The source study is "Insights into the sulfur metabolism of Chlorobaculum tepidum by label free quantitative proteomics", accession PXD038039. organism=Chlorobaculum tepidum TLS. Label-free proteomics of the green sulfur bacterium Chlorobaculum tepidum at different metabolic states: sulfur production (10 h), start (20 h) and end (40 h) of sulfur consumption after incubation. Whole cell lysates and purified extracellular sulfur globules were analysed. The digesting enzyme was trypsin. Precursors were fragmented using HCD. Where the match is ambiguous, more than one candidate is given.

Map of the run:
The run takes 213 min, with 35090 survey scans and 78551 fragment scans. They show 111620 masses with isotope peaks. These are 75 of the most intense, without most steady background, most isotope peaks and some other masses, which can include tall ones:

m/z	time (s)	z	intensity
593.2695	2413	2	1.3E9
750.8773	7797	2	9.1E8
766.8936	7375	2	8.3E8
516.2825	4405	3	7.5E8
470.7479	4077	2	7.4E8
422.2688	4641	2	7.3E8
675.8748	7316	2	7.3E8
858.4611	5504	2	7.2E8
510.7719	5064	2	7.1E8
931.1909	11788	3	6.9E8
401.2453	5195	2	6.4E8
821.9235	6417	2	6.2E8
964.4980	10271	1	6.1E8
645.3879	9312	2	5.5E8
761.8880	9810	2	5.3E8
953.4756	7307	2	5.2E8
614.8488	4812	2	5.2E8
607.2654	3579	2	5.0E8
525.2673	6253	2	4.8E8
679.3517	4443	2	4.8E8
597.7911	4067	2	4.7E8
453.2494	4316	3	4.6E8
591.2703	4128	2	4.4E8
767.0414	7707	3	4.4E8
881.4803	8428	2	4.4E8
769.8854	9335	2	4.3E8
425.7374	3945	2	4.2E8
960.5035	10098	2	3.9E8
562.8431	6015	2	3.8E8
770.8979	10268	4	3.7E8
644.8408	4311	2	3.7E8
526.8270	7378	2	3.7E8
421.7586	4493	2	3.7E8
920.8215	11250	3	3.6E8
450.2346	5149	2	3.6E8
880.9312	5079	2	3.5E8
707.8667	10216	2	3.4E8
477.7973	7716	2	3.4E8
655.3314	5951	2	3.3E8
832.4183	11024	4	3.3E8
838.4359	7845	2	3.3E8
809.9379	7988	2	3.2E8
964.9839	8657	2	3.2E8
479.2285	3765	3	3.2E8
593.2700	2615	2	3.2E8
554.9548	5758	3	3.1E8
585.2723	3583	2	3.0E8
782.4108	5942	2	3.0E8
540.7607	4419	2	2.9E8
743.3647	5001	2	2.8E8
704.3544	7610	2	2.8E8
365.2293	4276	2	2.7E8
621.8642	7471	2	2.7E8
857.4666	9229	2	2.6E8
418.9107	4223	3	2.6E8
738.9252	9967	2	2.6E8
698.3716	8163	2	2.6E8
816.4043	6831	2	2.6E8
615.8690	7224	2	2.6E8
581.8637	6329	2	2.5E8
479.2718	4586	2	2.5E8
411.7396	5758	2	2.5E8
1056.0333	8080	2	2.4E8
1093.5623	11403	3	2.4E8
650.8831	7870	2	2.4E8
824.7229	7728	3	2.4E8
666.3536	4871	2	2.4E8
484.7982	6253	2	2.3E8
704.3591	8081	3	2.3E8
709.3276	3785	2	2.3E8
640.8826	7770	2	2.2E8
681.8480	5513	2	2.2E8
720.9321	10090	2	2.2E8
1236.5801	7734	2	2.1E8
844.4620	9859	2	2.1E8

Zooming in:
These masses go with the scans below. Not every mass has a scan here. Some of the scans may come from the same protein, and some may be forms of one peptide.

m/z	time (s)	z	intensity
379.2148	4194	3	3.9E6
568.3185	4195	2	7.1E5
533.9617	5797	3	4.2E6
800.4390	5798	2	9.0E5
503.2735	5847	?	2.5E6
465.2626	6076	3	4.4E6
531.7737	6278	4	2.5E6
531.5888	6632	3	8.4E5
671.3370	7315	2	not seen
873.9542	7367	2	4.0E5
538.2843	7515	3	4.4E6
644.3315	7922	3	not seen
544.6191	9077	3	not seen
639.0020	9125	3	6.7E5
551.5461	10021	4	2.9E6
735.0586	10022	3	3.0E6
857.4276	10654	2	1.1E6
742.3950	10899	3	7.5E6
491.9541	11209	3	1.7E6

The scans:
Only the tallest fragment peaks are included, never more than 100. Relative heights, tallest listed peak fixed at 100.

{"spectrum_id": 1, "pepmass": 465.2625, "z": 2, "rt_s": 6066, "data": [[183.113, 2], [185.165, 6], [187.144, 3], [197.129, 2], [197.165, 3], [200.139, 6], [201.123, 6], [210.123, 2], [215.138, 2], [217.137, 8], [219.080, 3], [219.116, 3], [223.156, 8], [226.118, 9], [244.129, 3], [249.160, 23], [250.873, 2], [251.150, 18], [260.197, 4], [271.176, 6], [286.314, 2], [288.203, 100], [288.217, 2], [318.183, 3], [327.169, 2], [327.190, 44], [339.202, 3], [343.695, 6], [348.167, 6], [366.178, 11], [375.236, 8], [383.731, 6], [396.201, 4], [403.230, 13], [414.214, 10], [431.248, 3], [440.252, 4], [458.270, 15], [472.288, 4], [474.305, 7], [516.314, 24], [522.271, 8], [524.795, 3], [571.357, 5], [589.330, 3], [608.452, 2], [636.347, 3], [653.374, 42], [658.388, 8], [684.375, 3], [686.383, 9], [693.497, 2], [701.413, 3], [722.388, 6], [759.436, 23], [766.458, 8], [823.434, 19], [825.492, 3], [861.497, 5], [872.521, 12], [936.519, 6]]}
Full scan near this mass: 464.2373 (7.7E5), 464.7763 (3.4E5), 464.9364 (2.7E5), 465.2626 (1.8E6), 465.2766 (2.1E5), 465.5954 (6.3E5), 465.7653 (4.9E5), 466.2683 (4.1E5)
Top hit: YLHLDLR
Match confidence: 99%
Source protein: succinate dehydrogenase (CT2042, Q8KAV9)
Interpreted peaks: 223.16 = internal LH-CO; 249.16 = a2; 251.15 = internal LH; 271.18 = y2-NH3; 288.20 = y2; 318.18 = y5-H2O++; 327.19 = y5++; 366.18 = internal HLD; 383.73 = y6++; 396.20 = b3-H2O; 403.23 = y3; 414.21 = b3; 516.31 = y4; 636.35 = y5-NH3; 653.37 = y5; 766.46 = y6
Probable second peptide in the scan: ITDKLTSLM(+15.99)SLR (3+), giving 215.14 = b2; 375.24 = y3; 522.27 = y4; 722.39 = y6; 823.43 = y7; 936.52 = y8

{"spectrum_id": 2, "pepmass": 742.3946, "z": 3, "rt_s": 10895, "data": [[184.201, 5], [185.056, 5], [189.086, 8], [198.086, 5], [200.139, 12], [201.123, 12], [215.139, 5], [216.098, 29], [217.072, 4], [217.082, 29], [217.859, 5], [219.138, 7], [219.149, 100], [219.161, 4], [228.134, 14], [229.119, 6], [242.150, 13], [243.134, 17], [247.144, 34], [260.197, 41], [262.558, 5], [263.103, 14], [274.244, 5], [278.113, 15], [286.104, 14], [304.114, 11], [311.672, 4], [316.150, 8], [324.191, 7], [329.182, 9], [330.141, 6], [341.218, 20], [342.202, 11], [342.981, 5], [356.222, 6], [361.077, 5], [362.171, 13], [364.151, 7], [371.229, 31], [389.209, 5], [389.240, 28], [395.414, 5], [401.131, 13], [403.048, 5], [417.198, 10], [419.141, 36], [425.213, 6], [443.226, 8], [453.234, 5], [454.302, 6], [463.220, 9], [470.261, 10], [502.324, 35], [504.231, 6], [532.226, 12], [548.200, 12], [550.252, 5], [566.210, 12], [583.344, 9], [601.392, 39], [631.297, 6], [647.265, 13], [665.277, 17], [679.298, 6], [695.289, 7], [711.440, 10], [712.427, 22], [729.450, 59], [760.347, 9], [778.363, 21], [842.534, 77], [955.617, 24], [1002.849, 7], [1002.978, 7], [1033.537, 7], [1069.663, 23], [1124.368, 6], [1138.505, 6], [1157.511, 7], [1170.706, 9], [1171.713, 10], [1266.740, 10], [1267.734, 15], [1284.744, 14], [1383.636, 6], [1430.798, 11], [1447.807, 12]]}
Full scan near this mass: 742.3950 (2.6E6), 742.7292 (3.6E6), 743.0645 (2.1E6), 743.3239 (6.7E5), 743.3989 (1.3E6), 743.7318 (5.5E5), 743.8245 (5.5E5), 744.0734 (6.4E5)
Top hit: VFDTSDIYNTNLLQVLELK
Match confidence: 99%
Source protein: succinate dehydrogenase (CT2042, Q8KAV9)
Interpreted peaks: 189.09 = internal TS; 198.09 = internal NT-H2O; 200.14 = internal NL-CO; 201.12 = internal DI-CO; 215.14 = internal LE-CO; 216.10 = internal NT; 217.08 = internal DT; 219.15 = a2; 228.13 = internal NL; 229.12 = internal DI; 242.15 = internal LQ; 243.13 = internal LE; 247.14 = b2; 260.20 = y2; 263.10 = internal FD; 278.11 = internal YN; 286.10 = internal DTS-H2O; 304.11 = internal DTS; 316.15 = internal SDI; 324.19 = internal VLE-H2O; 329.18 = internal TNL; 330.14 = internal NTN; 341.22 = internal NLL; 342.20 = internal VLE; 356.22 = y6-H2O++; 362.17 = b3; 364.15 = internal FDT; 371.23 = y3-H2O; 389.24 = y3; 417.20 = internal TSDI; 419.14 = internal DTSD; 443.23 = internal NTNL; 454.30 = internal LLQV; 463.22 = b4; 470.26 = internal QVLE; 502.32 = y4; 550.25 = b5; 601.39 = y5; 647.27 = b6-H2O; 665.28 = b6; 711.44 = y6-H2O; 712.43 = y6-NH3; 729.45 = y6; 760.35 = b7-H2O; 778.36 = b7; 842.53 = y7; 955.62 = y8; 1069.66 = y9; 1138.51 = b10-H2O; 1170.71 = y10; 1171.71 = y10 M+1; 1266.74 = y11-H2O; 1267.73 = y11-NH3; 1284.74 = y11; 1383.64 = b12; 1430.80 = y12-NH3; 1447.81 = y12

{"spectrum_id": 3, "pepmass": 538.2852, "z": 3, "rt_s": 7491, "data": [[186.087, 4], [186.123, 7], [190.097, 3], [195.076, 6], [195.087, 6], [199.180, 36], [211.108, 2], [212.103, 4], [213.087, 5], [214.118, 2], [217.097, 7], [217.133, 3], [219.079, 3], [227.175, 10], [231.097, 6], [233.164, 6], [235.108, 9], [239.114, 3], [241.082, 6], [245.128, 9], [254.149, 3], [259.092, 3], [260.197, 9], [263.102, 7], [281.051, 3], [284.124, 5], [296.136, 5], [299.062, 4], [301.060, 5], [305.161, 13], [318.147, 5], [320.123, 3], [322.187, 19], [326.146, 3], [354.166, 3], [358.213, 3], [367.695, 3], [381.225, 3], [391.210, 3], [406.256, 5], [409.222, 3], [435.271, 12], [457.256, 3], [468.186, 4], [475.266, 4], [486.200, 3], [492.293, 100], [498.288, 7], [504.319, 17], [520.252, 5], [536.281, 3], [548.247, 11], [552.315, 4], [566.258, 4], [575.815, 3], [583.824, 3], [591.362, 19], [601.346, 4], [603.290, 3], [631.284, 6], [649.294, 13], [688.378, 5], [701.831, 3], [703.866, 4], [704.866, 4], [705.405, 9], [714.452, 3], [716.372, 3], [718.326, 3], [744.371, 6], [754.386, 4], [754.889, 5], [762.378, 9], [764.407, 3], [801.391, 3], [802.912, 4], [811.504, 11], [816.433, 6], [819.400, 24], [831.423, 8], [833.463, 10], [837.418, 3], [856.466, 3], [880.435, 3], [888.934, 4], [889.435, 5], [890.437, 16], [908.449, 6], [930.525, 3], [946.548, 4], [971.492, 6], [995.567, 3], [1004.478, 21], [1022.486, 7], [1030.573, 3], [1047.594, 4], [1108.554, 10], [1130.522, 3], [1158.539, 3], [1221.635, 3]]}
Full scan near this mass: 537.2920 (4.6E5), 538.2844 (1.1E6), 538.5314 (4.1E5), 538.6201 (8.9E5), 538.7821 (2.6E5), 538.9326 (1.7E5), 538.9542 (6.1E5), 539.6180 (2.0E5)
Top hit: EELGHTLGANVGIFR
Match confidence: 99%
Source protein: succinate dehydrogenase (CT2042, Q8KAV9)
Interpreted peaks: 186.09 = internal AN; 186.12 = internal NV-CO; 195.09 = internal GH; 214.12 = internal NV; 231.10 = a2; 239.11 = internal HT; 241.08 = b2-H2O; 259.09 = b2; 296.14 = internal GHT; 305.16 = y2-NH3; 322.19 = y2; 354.17 = b3-H2O; 409.22 = internal LGHT; 435.27 = y3; 475.27 = y4-NH3; 492.29 = y4; 548.25 = b5-H2O; 566.26 = b5; 583.82 = y11-H2O++; 591.36 = y5; 649.29 = b6-H2O; 688.38 = y6-NH3; 705.41 = y6; 762.38 = b7-H2O; 816.43 = y8-NH3; 819.40 = b8-H2O; 833.46 = y8; 837.42 = b8; 890.44 = b9-H2O; 908.45 = b9; 946.55 = y9; 1004.48 = b10-H2O; 1022.49 = b10; 1030.57 = y10-NH3; 1047.59 = y10
Probable second peptide in the scan: IIFDGPTGQLHDSQHPFIK (4+), giving 227.18 = b2; 260.20 = y2; 504.32 = y4; 856.47 = y7; 971.49 = y8; 1108.55 = y9; 1221.64 = y10

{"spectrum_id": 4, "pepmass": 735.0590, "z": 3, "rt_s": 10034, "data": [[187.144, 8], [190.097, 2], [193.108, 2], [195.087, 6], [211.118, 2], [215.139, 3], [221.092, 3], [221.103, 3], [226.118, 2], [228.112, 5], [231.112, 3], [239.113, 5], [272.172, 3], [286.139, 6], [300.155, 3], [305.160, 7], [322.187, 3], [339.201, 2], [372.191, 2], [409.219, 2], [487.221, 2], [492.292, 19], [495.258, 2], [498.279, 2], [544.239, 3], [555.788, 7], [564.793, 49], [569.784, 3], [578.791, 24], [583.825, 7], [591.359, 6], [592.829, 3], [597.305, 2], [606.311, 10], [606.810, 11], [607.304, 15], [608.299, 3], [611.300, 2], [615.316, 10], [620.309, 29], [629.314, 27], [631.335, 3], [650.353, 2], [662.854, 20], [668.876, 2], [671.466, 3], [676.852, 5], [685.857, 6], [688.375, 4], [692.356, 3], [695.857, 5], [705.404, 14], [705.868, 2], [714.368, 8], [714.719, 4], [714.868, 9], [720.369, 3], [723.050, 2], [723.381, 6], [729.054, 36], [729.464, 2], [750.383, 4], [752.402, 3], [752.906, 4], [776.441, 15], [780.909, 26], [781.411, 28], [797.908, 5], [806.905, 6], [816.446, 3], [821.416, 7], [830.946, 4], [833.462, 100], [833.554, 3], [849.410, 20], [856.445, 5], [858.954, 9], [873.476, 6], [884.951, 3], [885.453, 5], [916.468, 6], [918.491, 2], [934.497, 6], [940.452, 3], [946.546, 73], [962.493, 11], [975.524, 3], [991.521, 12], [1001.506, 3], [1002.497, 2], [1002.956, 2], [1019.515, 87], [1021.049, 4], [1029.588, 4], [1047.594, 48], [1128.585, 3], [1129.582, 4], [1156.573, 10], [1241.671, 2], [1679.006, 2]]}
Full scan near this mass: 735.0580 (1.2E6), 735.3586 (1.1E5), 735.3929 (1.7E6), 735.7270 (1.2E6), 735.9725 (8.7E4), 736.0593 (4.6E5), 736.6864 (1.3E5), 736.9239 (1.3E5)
Against scan 3, this peptide measures about 590.32 Da heavier. The peaks in common include scan 3's y2, y4, y5, y6, y8, y9 and y10. Moved by the same mass: that scan's b2 to 849.41 (b7 here), b5 to 1156.57 (b10 here).
Top hit: YGTLREELGHTLGANVGIFR
Match confidence: 99%
Source protein: succinate dehydrogenase (CT2042, Q8KAV9)
Interpreted peaks: 187.14 = internal TL-CO; 195.09 = internal GH; 211.12 = internal HT-CO; 215.14 = internal TL; 221.09 = b2; 221.10 = internal HT-H2O; 239.11 = internal HT; 300.16 = internal ELG; 305.16 = y2-NH3; 322.19 = y2; 409.22 = internal LGHT; 492.29 = y4; 569.78 = b10-H2O++; 578.79 = b10++; 583.83 = y11-H2O++; 591.36 = y5; 592.83 = y11++; 620.31 = b11-H2O++; 629.31 = b11++; 668.88 = y13-H2O++; 676.85 = b12-H2O++; 685.86 = b12++; 688.38 = y6-NH3; 705.40 = y6; 714.37 = b13++; 714.87 = b13++ M+1; 720.37 = b6; 729.05 = parent-H2O+++; 776.44 = y7; 797.91 = b15-H2O++; 806.91 = b15++; 821.42 = a7; 833.46 = y8; 849.41 = b7; 856.45 = b16++; 884.95 = b17++; 885.45 = b17++ M+1; 934.50 = a8; 946.55 = y9; 962.49 = b8; 991.52 = a9; 1001.51 = b9-H2O; 1002.50 = b9-NH3; 1019.52 = b9; 1029.59 = y10-H2O; 1047.59 = y10; 1128.59 = a10; 1129.58 = a10 M+1; 1156.57 = b10; 1241.67 = y12

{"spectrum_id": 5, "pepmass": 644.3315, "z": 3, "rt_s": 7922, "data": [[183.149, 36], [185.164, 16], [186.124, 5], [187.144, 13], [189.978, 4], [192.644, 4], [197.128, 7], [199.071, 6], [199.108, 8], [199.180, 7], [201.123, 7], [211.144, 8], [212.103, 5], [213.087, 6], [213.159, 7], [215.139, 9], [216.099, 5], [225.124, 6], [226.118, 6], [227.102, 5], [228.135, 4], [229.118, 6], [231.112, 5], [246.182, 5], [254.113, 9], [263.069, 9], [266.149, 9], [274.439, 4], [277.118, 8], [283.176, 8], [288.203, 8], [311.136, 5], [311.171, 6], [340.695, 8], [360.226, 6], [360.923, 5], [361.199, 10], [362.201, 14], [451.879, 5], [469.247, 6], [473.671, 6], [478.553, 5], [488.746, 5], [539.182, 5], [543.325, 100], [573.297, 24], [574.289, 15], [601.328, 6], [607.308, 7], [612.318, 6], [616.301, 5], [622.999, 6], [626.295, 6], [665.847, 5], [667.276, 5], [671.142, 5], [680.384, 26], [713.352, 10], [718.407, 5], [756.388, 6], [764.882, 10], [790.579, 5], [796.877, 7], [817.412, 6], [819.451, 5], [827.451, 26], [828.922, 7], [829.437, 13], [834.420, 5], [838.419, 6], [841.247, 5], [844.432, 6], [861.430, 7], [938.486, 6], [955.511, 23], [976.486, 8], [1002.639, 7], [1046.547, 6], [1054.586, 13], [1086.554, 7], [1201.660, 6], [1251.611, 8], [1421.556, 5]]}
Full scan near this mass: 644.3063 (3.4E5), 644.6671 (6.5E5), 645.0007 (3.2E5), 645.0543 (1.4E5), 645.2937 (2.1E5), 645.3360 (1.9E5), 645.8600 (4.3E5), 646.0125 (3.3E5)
Top hit: PLKDM(+15.99)EFVQFHPTGLR
Match confidence: 99%
Source protein: succinate dehydrogenase (CT2042, Q8KAV9)
Interpreted peaks: 183.15 = a2; 199.11 = internal PT; 211.14 = b2; 228.14 = internal VQ; 263.07 = internal DM(+15.99); 277.12 = internal EF; 288.20 = y2; 340.70 = y6++; 469.25 = y8-H2O++; 488.75 = b8++; 539.18 = internal DM(+15.99)EF; 543.33 = y5; 574.29 = y14+++; 601.33 = y10++; 623.00 = parent-CH4SO+++; 665.85 = y11++; 680.38 = y6; 764.88 = y13-CH4SO++; 796.88 = y13++; 827.45 = y7; 938.49 = y8-NH3; 955.51 = y8; 976.49 = b8; 1054.59 = y9; 1201.66 = y10; 1251.61 = b10

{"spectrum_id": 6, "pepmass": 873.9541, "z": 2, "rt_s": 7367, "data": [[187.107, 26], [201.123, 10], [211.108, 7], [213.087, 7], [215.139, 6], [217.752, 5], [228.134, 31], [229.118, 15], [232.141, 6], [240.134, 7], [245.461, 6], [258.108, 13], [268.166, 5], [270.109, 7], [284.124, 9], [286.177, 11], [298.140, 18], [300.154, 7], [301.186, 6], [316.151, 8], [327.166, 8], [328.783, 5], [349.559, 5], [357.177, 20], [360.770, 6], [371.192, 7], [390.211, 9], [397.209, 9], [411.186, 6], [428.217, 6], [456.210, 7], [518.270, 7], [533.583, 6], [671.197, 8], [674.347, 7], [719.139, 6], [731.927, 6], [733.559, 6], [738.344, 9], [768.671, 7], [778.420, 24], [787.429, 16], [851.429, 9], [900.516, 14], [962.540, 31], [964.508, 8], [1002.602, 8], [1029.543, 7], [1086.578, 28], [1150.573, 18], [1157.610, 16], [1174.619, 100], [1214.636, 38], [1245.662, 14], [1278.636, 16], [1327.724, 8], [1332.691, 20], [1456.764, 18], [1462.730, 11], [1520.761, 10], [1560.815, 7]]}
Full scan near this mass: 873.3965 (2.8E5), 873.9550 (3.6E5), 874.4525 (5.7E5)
Top hit: SVVESAPDAIFIQTGGR
Match confidence: 99%
Source protein: histidine kinase (CT1378, Q8KCN5)
Interpreted peaks: 187.11 = b2; 232.14 = y2; 268.17 = b3-H2O; 284.12 = internal APD; 286.18 = b3; 298.14 = internal VES-H2O; 300.15 = internal DAI; 316.15 = internal VES; 390.21 = y4; 397.21 = b4-H2O; 518.27 = y5; 778.42 = y7; 962.54 = y9; 1157.61 = y11-NH3; 1174.62 = y11; 1245.66 = y12; 1332.69 = y13; 1560.82 = y15
Probable second peptide in the scan: VQELGAGEILLTSM(+15.99)DR (2+), giving 228.13 = b2; 357.18 = b3; 738.34 = y6; 851.43 = y7; 964.51 = y8; 1150.57 = y10; 1278.64 = y12; 1520.76 = y14

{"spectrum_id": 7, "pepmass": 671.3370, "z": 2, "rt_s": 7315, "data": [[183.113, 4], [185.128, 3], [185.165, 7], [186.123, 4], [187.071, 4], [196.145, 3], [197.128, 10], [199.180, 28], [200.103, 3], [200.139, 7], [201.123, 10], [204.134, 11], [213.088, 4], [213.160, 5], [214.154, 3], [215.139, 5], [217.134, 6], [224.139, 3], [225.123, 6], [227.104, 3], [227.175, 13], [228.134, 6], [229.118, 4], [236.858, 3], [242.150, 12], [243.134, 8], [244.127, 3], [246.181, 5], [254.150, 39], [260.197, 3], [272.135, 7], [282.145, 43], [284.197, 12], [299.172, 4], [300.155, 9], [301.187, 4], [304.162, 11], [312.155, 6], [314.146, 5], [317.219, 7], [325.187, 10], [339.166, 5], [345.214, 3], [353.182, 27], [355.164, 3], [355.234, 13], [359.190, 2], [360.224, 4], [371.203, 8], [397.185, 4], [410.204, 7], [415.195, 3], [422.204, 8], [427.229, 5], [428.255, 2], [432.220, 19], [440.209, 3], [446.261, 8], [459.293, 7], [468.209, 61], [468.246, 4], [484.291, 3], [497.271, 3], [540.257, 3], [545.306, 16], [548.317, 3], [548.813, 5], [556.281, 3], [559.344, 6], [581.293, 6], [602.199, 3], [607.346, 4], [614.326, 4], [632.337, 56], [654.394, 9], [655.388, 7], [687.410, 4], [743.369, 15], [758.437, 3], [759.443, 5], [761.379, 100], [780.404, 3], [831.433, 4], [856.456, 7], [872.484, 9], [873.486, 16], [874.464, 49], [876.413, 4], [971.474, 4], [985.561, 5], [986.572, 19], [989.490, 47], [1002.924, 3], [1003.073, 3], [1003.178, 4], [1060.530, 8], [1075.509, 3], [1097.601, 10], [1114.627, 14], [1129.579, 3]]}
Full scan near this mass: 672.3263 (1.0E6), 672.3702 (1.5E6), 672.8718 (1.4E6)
Top hit: (-17.03)-QGIADIESLQER
Match confidence: 99%
Source protein: succinate dehydrogenase (CT2042, Q8KAV9)
Interpreted peaks: 183.11 = internal SL-H2O; 185.13 = internal IA; 187.07 = internal AD; 201.12 = internal SL; 214.15 = internal LQ-CO; 215.14 = internal IE-CO; 225.12 = internal IE-H2O; 229.12 = internal DI; 242.15 = internal LQ; 243.13 = internal IE; 254.15 = a3; 282.15 = b3; 300.16 = internal IAD; 304.16 = y2; 325.19 = a4; 353.18 = b4; 415.20 = y3-NH3; 432.22 = y3; 468.21 = b5; 545.31 = y4; 581.29 = b6; 614.33 = y5-H2O; 632.34 = y5; 743.37 = y6-H2O; 761.38 = y6; 856.46 = y7-H2O; 874.46 = y7; 971.47 = y8-H2O; 989.49 = y8; 1060.53 = y9
Probable second peptide in the scan: IIQLNAQIELGK (2+), giving 204.13 = y2; 227.18 = b2; 317.22 = y3; 355.23 = b3; 446.26 = y4; 559.34 = y5; 758.44 = y7; 872.48 = y8; 985.56 = y9

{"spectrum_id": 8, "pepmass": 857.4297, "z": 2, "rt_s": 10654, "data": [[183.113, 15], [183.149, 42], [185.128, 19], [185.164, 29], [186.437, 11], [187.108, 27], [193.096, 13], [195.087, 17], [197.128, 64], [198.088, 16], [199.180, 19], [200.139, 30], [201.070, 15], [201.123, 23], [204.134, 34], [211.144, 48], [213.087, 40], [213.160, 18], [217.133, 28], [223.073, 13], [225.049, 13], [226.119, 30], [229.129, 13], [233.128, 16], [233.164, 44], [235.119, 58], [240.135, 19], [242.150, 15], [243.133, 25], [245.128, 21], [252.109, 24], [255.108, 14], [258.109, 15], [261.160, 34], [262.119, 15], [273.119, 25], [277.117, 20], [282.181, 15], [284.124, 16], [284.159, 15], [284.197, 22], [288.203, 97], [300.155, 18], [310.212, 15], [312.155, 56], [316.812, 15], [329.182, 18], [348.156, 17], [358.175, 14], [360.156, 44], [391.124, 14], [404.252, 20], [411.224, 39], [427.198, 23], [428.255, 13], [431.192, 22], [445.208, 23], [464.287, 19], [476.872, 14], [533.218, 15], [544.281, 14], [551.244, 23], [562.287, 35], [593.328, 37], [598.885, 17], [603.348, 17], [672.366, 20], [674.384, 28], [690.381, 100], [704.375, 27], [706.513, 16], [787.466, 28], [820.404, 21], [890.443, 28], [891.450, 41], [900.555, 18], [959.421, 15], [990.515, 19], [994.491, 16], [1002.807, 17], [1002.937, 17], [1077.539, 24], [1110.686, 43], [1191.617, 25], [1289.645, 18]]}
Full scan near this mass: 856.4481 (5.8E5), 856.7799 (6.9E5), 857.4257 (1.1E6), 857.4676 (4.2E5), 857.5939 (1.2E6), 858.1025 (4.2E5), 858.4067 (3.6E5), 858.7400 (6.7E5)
Top hit: unassigned

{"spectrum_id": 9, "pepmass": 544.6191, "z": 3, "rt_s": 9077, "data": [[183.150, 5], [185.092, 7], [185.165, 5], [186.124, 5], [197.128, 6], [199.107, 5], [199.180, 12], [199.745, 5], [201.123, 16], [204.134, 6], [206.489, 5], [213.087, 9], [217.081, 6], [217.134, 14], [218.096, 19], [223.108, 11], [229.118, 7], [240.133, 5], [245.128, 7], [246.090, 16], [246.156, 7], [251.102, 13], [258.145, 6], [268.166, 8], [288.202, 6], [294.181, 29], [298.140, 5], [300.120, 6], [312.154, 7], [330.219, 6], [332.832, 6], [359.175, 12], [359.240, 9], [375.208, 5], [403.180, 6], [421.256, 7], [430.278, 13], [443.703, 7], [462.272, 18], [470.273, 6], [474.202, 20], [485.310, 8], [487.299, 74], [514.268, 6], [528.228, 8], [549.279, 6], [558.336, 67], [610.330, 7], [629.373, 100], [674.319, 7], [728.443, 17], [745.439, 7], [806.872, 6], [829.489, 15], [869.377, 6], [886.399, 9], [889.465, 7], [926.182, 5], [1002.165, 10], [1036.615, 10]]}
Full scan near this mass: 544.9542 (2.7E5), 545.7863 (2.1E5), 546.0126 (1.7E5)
Top hit: NMLDLSETVAAGALAR
Match confidence: 99%
Source protein: succinate dehydrogenase (CT2042, Q8KAV9)
Interpreted peaks: 201.12 = internal LS; 217.08 = internal SE; 218.10 = a2; 229.12 = internal LD; 246.09 = b2; 246.16 = y2; 359.18 = b3; 359.24 = y3; 430.28 = y4; 470.27 = y5-NH3; 474.20 = b4; 487.30 = y5; 558.34 = y6; 629.37 = y7; 674.32 = b6; 728.44 = y8; 829.49 = y9; 886.40 = b8-H2O

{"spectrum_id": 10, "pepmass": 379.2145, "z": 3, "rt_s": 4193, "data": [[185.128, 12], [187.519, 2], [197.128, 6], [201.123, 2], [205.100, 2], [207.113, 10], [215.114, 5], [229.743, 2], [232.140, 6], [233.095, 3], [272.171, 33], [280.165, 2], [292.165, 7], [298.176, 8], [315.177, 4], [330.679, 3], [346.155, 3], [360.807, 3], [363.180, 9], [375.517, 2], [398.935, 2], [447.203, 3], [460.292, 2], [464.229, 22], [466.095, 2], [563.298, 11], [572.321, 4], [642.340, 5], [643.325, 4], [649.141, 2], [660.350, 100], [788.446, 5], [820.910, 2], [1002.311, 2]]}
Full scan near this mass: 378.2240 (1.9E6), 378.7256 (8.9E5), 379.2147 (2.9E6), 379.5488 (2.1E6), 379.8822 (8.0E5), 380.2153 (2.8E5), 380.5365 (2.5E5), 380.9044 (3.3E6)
Top hit: LAYKPVTMGR
Match confidence: 99%
Source protein: succinate dehydrogenase (CT2042, Q8KAV9)
Interpreted peaks: 185.13 = b2; 197.13 = internal PV; 201.12 = internal VT; 205.10 = internal TM-CO; 215.11 = y2-NH3; 232.14 = y2; 233.10 = internal TM; 280.17 = internal PVT-H2O; 292.17 = internal YK; 298.18 = internal PVT; 330.68 = y6++; 346.16 = y3-NH3; 363.18 = y3; 447.20 = y4-NH3; 464.23 = y4; 563.30 = y5; 642.34 = y6-H2O; 643.33 = y6-NH3; 660.35 = y6; 788.45 = y7

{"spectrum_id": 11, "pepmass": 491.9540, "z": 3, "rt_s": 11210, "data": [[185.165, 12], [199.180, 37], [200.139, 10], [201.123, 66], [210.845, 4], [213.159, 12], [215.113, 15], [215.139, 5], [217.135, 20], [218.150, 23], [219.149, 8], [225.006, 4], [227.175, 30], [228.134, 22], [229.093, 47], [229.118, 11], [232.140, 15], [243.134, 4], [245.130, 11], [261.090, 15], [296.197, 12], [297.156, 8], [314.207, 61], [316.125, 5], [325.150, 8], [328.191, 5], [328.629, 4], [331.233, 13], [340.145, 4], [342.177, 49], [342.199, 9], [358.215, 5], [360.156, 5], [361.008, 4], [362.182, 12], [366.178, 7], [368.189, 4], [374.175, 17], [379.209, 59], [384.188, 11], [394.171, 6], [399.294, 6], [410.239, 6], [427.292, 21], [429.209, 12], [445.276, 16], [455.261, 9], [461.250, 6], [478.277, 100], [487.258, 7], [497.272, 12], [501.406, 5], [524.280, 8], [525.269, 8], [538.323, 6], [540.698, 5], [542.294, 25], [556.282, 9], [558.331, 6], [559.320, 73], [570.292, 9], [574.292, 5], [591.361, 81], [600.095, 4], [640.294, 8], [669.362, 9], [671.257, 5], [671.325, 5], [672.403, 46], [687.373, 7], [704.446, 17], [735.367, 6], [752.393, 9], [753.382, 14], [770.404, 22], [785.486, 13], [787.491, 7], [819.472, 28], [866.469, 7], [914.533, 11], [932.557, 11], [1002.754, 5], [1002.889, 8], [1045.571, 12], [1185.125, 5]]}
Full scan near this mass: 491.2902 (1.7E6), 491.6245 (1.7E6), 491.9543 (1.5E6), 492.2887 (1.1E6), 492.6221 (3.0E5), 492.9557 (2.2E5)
Top hit: LGGNSLLDILVFGR
Match confidence: 99%
Source protein: succinate dehydrogenase (CT2042, Q8KAV9)
Interpreted peaks: 185.17 = internal LV-CO; 199.18 = internal LL-CO; 200.14 = a3; 201.12 = internal SL; 213.16 = internal LV; 215.11 = y2-NH3; 227.18 = internal LL; 228.13 = b3; 229.09 = internal GGN; 229.12 = internal LD; 232.14 = y2; 296.20 = internal SLL-H2O; 314.21 = internal SLL; 316.13 = internal GGNS; 325.15 = b4-NH3; 342.18 = b4; 342.20 = internal LLD; 362.18 = y3-NH3; 379.21 = y3; 410.24 = y7++; 429.21 = b5; 461.25 = y4-NH3; 478.28 = y4; 524.28 = b6-H2O; 525.27 = b6-NH3; 542.29 = b6; 558.33 = y10-NH3++; 591.36 = y5; 704.45 = y6; 752.39 = b8-H2O; 753.38 = b8-NH3; 770.40 = b8; 819.47 = y7; 866.47 = b9-NH3; 932.56 = y8

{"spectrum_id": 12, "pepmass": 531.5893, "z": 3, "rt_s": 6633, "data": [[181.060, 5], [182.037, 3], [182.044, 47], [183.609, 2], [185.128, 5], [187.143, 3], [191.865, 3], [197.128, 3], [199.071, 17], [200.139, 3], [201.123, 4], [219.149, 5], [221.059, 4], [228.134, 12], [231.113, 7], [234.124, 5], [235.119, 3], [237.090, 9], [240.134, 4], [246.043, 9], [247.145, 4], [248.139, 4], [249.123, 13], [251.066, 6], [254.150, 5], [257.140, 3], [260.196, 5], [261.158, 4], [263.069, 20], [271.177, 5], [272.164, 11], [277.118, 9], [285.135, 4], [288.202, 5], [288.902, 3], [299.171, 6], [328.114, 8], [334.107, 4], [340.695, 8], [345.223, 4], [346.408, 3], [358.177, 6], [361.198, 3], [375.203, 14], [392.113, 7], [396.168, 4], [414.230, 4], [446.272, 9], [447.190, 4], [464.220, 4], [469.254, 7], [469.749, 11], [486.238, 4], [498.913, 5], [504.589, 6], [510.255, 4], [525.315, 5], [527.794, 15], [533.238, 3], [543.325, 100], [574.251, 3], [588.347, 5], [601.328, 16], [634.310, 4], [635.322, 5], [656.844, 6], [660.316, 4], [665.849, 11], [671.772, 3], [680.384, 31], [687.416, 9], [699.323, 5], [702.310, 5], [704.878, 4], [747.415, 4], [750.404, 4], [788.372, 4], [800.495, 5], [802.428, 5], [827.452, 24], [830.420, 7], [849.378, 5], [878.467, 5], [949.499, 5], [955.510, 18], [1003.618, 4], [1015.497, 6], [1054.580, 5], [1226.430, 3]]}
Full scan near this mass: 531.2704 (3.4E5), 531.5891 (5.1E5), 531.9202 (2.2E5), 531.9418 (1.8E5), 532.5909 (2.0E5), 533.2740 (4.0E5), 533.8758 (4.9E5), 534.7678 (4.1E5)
Compared with scan 5, the neutral mass is about 338.23 Da lighter. The peaks in common include scan 5's y5, y6, y6++, y7, y8, y9, y10++ and y11++.
Top hit: DM(+15.99)EFVQFHPTGLR
Match confidence: 99%
Source protein: succinate dehydrogenase (CT2042, Q8KAV9)
Interpreted peaks: 199.07 = b2-CH4SO; 200.14 = internal VQ-CO; 219.15 = internal FV-CO; 228.13 = internal VQ; 235.12 = internal HP; 247.15 = internal FV; 249.12 = internal EF-CO; 257.14 = internal FH-CO; 263.07 = b2; 271.18 = y2-NH3; 272.16 = y5++; 277.12 = internal EF; 285.14 = internal FH; 288.20 = y2; 328.11 = b3-CH4SO; 340.70 = y6++; 345.22 = y3; 375.20 = internal FVQ; 392.11 = b3; 414.23 = y7++; 446.27 = y4; 469.25 = y8-H2O++; 469.75 = y8-NH3++; 510.26 = parent-CH4SO+++; 525.32 = y5-H2O; 527.79 = y9++; 543.33 = y5; 574.25 = b9++; 601.33 = y10++; 656.84 = y11-H2O++; 665.85 = y11++; 680.38 = y6; 702.31 = b6-CH4SO; 827.45 = y7; 849.38 = b7-CH4SO; 955.51 = y8; 1054.58 = y9

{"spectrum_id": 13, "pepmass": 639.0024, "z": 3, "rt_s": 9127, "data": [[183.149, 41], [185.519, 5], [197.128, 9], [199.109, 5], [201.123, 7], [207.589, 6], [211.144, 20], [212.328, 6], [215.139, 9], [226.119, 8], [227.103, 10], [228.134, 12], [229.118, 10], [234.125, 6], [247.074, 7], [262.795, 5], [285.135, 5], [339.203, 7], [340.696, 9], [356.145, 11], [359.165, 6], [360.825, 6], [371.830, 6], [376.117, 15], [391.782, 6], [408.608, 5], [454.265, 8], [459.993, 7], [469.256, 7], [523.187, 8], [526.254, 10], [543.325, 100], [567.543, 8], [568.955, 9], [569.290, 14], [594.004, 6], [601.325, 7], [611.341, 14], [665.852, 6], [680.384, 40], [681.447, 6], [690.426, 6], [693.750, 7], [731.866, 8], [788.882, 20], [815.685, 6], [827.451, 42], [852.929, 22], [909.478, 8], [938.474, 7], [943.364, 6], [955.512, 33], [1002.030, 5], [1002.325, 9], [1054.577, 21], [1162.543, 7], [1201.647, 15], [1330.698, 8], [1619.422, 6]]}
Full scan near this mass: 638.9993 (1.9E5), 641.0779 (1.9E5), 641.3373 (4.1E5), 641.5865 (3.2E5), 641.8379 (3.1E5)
Against scan 5, this peptide measures about 15.99 Da lighter. The peaks in common include scan 5's y6, y6++, y7, y8, y9, y10, y10++ and y11++. Shifted by that mass, divided by the ion's charge: scan 5's y13++ to 788.88, y14+++ to 568.96.
Top hit: PLKDMEFVQFHPTGLR
Match confidence: 99%
Source protein: succinate dehydrogenase (CT2042, Q8KAV9)
Interpreted peaks: 183.15 = a2; 199.11 = internal PT; 211.14 = b2; 228.13 = internal VQ; 247.07 = internal DM; 285.14 = internal FH; 340.70 = y6++; 376.12 = internal DME; 454.27 = b4; 469.26 = y8-H2O++; 523.19 = internal DMEF; 526.25 = y13+++; 543.33 = y5; 568.96 = y14+++; 569.29 = y14+++ M+1; 601.33 = y10++; 665.85 = y11++; 680.38 = y6; 788.88 = y13++; 827.45 = y7; 852.93 = y14++; 909.48 = y15++; 955.51 = y8; 1054.58 = y9; 1201.65 = y10; 1330.70 = y11

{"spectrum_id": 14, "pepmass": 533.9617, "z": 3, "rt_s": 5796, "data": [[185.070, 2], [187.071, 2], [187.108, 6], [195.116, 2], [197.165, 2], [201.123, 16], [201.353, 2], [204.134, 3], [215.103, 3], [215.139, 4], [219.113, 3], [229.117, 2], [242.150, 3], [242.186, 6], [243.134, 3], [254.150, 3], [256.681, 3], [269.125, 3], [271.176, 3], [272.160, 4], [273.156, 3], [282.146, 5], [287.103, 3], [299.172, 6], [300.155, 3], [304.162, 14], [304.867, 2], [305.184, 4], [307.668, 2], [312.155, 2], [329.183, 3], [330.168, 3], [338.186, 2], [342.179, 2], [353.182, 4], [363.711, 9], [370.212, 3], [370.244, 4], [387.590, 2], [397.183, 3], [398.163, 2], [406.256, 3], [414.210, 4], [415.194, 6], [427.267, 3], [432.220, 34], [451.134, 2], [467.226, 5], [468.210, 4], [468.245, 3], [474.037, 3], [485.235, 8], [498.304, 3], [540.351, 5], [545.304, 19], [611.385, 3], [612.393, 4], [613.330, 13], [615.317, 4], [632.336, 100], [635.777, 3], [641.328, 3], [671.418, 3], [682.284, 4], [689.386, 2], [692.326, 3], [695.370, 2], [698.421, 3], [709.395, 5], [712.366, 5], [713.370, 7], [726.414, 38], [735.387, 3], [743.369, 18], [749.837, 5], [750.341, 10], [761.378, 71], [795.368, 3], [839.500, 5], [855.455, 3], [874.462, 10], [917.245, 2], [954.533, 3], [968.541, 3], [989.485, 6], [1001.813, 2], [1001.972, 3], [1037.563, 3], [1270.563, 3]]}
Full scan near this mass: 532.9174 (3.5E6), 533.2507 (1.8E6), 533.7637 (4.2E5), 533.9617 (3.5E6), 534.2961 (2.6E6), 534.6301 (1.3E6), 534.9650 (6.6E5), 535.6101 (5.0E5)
Relative to scan 7, the neutral mass is about 258.20 Da heavier. Recurring here: scan 7's y2, y3, y4, y5, y6, y7 and y8. Shifted by that mass: scan 7's b3 to 540.35 (b5 here), b4 to 611.39 (b6 here), b5 to 726.41 (b7 here), b6 to 839.50 (b8 here).
Top hit: IKQGIADIESLQER
Match confidence: 99%
Source protein: succinate dehydrogenase (CT2042, Q8KAV9)
Interpreted peaks: 187.07 = internal AD; 201.12 = internal SL; 215.14 = internal IE-CO; 229.12 = internal DI; 242.15 = internal LQ; 242.19 = b2; 243.13 = internal IE; 273.16 = y4++; 299.17 = internal QGI; 300.16 = internal IAD; 304.16 = y2; 307.67 = y5-H2O++; 312.16 = internal IES-H2O; 329.18 = internal SLQ; 330.17 = internal IES; 363.71 = b7++; 370.24 = b3; 414.21 = y3-H2O; 415.19 = y3-NH3; 427.27 = b4; 432.22 = y3; 540.35 = b5; 545.30 = y4; 611.39 = b6; 632.34 = y5; 698.42 = a7; 726.41 = b7; 735.39 = y13-NH3++; 743.37 = y6-H2O; 761.38 = y6; 839.50 = b8; 874.46 = y7; 968.54 = b9; 989.49 = y8; 1037.56 = b10-H2O

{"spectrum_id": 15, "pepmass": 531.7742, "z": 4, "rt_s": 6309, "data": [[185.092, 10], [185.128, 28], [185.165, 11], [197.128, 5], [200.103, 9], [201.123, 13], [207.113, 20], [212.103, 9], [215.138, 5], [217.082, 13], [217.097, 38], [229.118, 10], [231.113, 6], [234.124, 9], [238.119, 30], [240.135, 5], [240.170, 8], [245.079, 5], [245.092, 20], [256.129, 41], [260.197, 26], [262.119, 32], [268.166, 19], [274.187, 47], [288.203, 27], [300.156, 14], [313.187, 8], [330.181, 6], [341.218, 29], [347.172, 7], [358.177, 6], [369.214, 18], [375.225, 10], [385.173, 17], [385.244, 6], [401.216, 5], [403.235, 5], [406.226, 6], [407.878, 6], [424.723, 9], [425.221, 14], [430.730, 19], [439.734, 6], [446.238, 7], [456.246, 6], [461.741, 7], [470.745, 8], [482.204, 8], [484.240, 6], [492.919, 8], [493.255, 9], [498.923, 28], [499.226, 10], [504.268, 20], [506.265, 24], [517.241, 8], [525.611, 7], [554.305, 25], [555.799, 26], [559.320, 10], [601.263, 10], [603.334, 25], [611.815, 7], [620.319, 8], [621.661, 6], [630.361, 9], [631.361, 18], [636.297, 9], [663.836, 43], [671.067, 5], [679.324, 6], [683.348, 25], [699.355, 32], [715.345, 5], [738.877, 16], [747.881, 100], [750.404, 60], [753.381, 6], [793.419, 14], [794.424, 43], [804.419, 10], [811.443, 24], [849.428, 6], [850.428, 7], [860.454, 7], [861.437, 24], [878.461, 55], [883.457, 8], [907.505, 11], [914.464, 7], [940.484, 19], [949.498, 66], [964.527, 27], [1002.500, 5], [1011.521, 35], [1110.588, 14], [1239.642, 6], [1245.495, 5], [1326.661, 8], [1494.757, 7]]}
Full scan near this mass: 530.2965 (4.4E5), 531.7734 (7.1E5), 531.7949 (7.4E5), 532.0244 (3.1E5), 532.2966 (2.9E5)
Top hit: FNPSAIPASEVAEKEHELR
Match confidence: 99%
Source protein: succinate dehydrogenase (CT2042, Q8KAV9)
Interpreted peaks: 234.12 = a2; 238.12 = internal PSA-H2O; 245.09 = b2-NH3; 256.13 = internal PSA; 262.12 = b2; 288.20 = y2; 300.16 = internal EVA; 369.21 = internal PSAI; 385.17 = internal PASE; 406.23 = y6++; 461.74 = y7-H2O++; 470.75 = y7++; 484.24 = internal PASEV; 498.92 = y13+++; 499.23 = b5-H2O; 506.27 = y8++; 517.24 = b5; 554.31 = y4; 555.80 = y9++; 620.32 = y10++; 621.66 = y17+++; 663.84 = y11++; 683.35 = y5; 699.36 = y12++; 738.88 = y13-H2O++; 747.88 = y13++; 804.42 = y14++; 811.44 = y6; 883.46 = y16++; 940.48 = y7; 1011.52 = y8; 1110.59 = y9; 1239.64 = y10; 1326.66 = y11; 1494.76 = y13
Probable second peptide in the scan: IAQFVEDLK (2+), giving 185.13 = b2; 260.20 = y2; 313.19 = b3; 375.23 = y3; 504.27 = y4; 559.32 = b5; 603.33 = y5; 750.40 = y6; 878.46 = y7; 949.50 = y8

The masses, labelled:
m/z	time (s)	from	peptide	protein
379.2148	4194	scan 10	LAYKPVTMGR	succinate dehydrogenase (Q8KAV9)
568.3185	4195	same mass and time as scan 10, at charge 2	LAYKPVTMGR	succinate dehydrogenase (Q8KAV9)
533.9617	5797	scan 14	IKQGIADIESLQER	succinate dehydrogenase (Q8KAV9)
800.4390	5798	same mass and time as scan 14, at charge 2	IKQGIADIESLQER	succinate dehydrogenase (Q8KAV9)
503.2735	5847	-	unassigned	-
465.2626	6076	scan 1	YLHLDLR	succinate dehydrogenase (Q8KAV9)
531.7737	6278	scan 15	FNPSAIPASEVAEKEHELR	succinate dehydrogenase (Q8KAV9)
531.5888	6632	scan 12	DM(+15.99)EFVQFHPTGLR	succinate dehydrogenase (Q8KAV9)
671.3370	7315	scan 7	(-17.03)-QGIADIESLQER	succinate dehydrogenase (Q8KAV9)
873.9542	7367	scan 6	SVVESAPDAIFIQTGGR	histidine kinase (Q8KCN5)
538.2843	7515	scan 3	EELGHTLGANVGIFR	succinate dehydrogenase (Q8KAV9)
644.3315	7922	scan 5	PLKDM(+15.99)EFVQFHPTGLR	succinate dehydrogenase (Q8KAV9)
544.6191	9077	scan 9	NMLDLSETVAAGALAR	succinate dehydrogenase (Q8KAV9)
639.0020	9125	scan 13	PLKDMEFVQFHPTGLR	succinate dehydrogenase (Q8KAV9)
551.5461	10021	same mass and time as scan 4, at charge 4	YGTLREELGHTLGANVGIFR	succinate dehydrogenase (Q8KAV9)
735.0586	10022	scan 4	YGTLREELGHTLGANVGIFR	succinate dehydrogenase (Q8KAV9)
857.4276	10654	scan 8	unassigned	-
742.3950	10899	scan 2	VFDTSDIYNTNLLQVLELK	succinate dehydrogenase (Q8KAV9)
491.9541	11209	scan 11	LGGNSLLDILVFGR	succinate dehydrogenase (Q8KAV9)

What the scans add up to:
- Scans 1, 2, 3, 4, 5, 7, 9, 10, 11, 12, 13, 14 and 15: 12 peptides of succinate dehydrogenase (CT2042, Q8KAV9). These scans cover residues 224-239, 302-308, 382-395, 408-426, 438-457, 462-475, 481-515 and 550-559 of its 567 residues.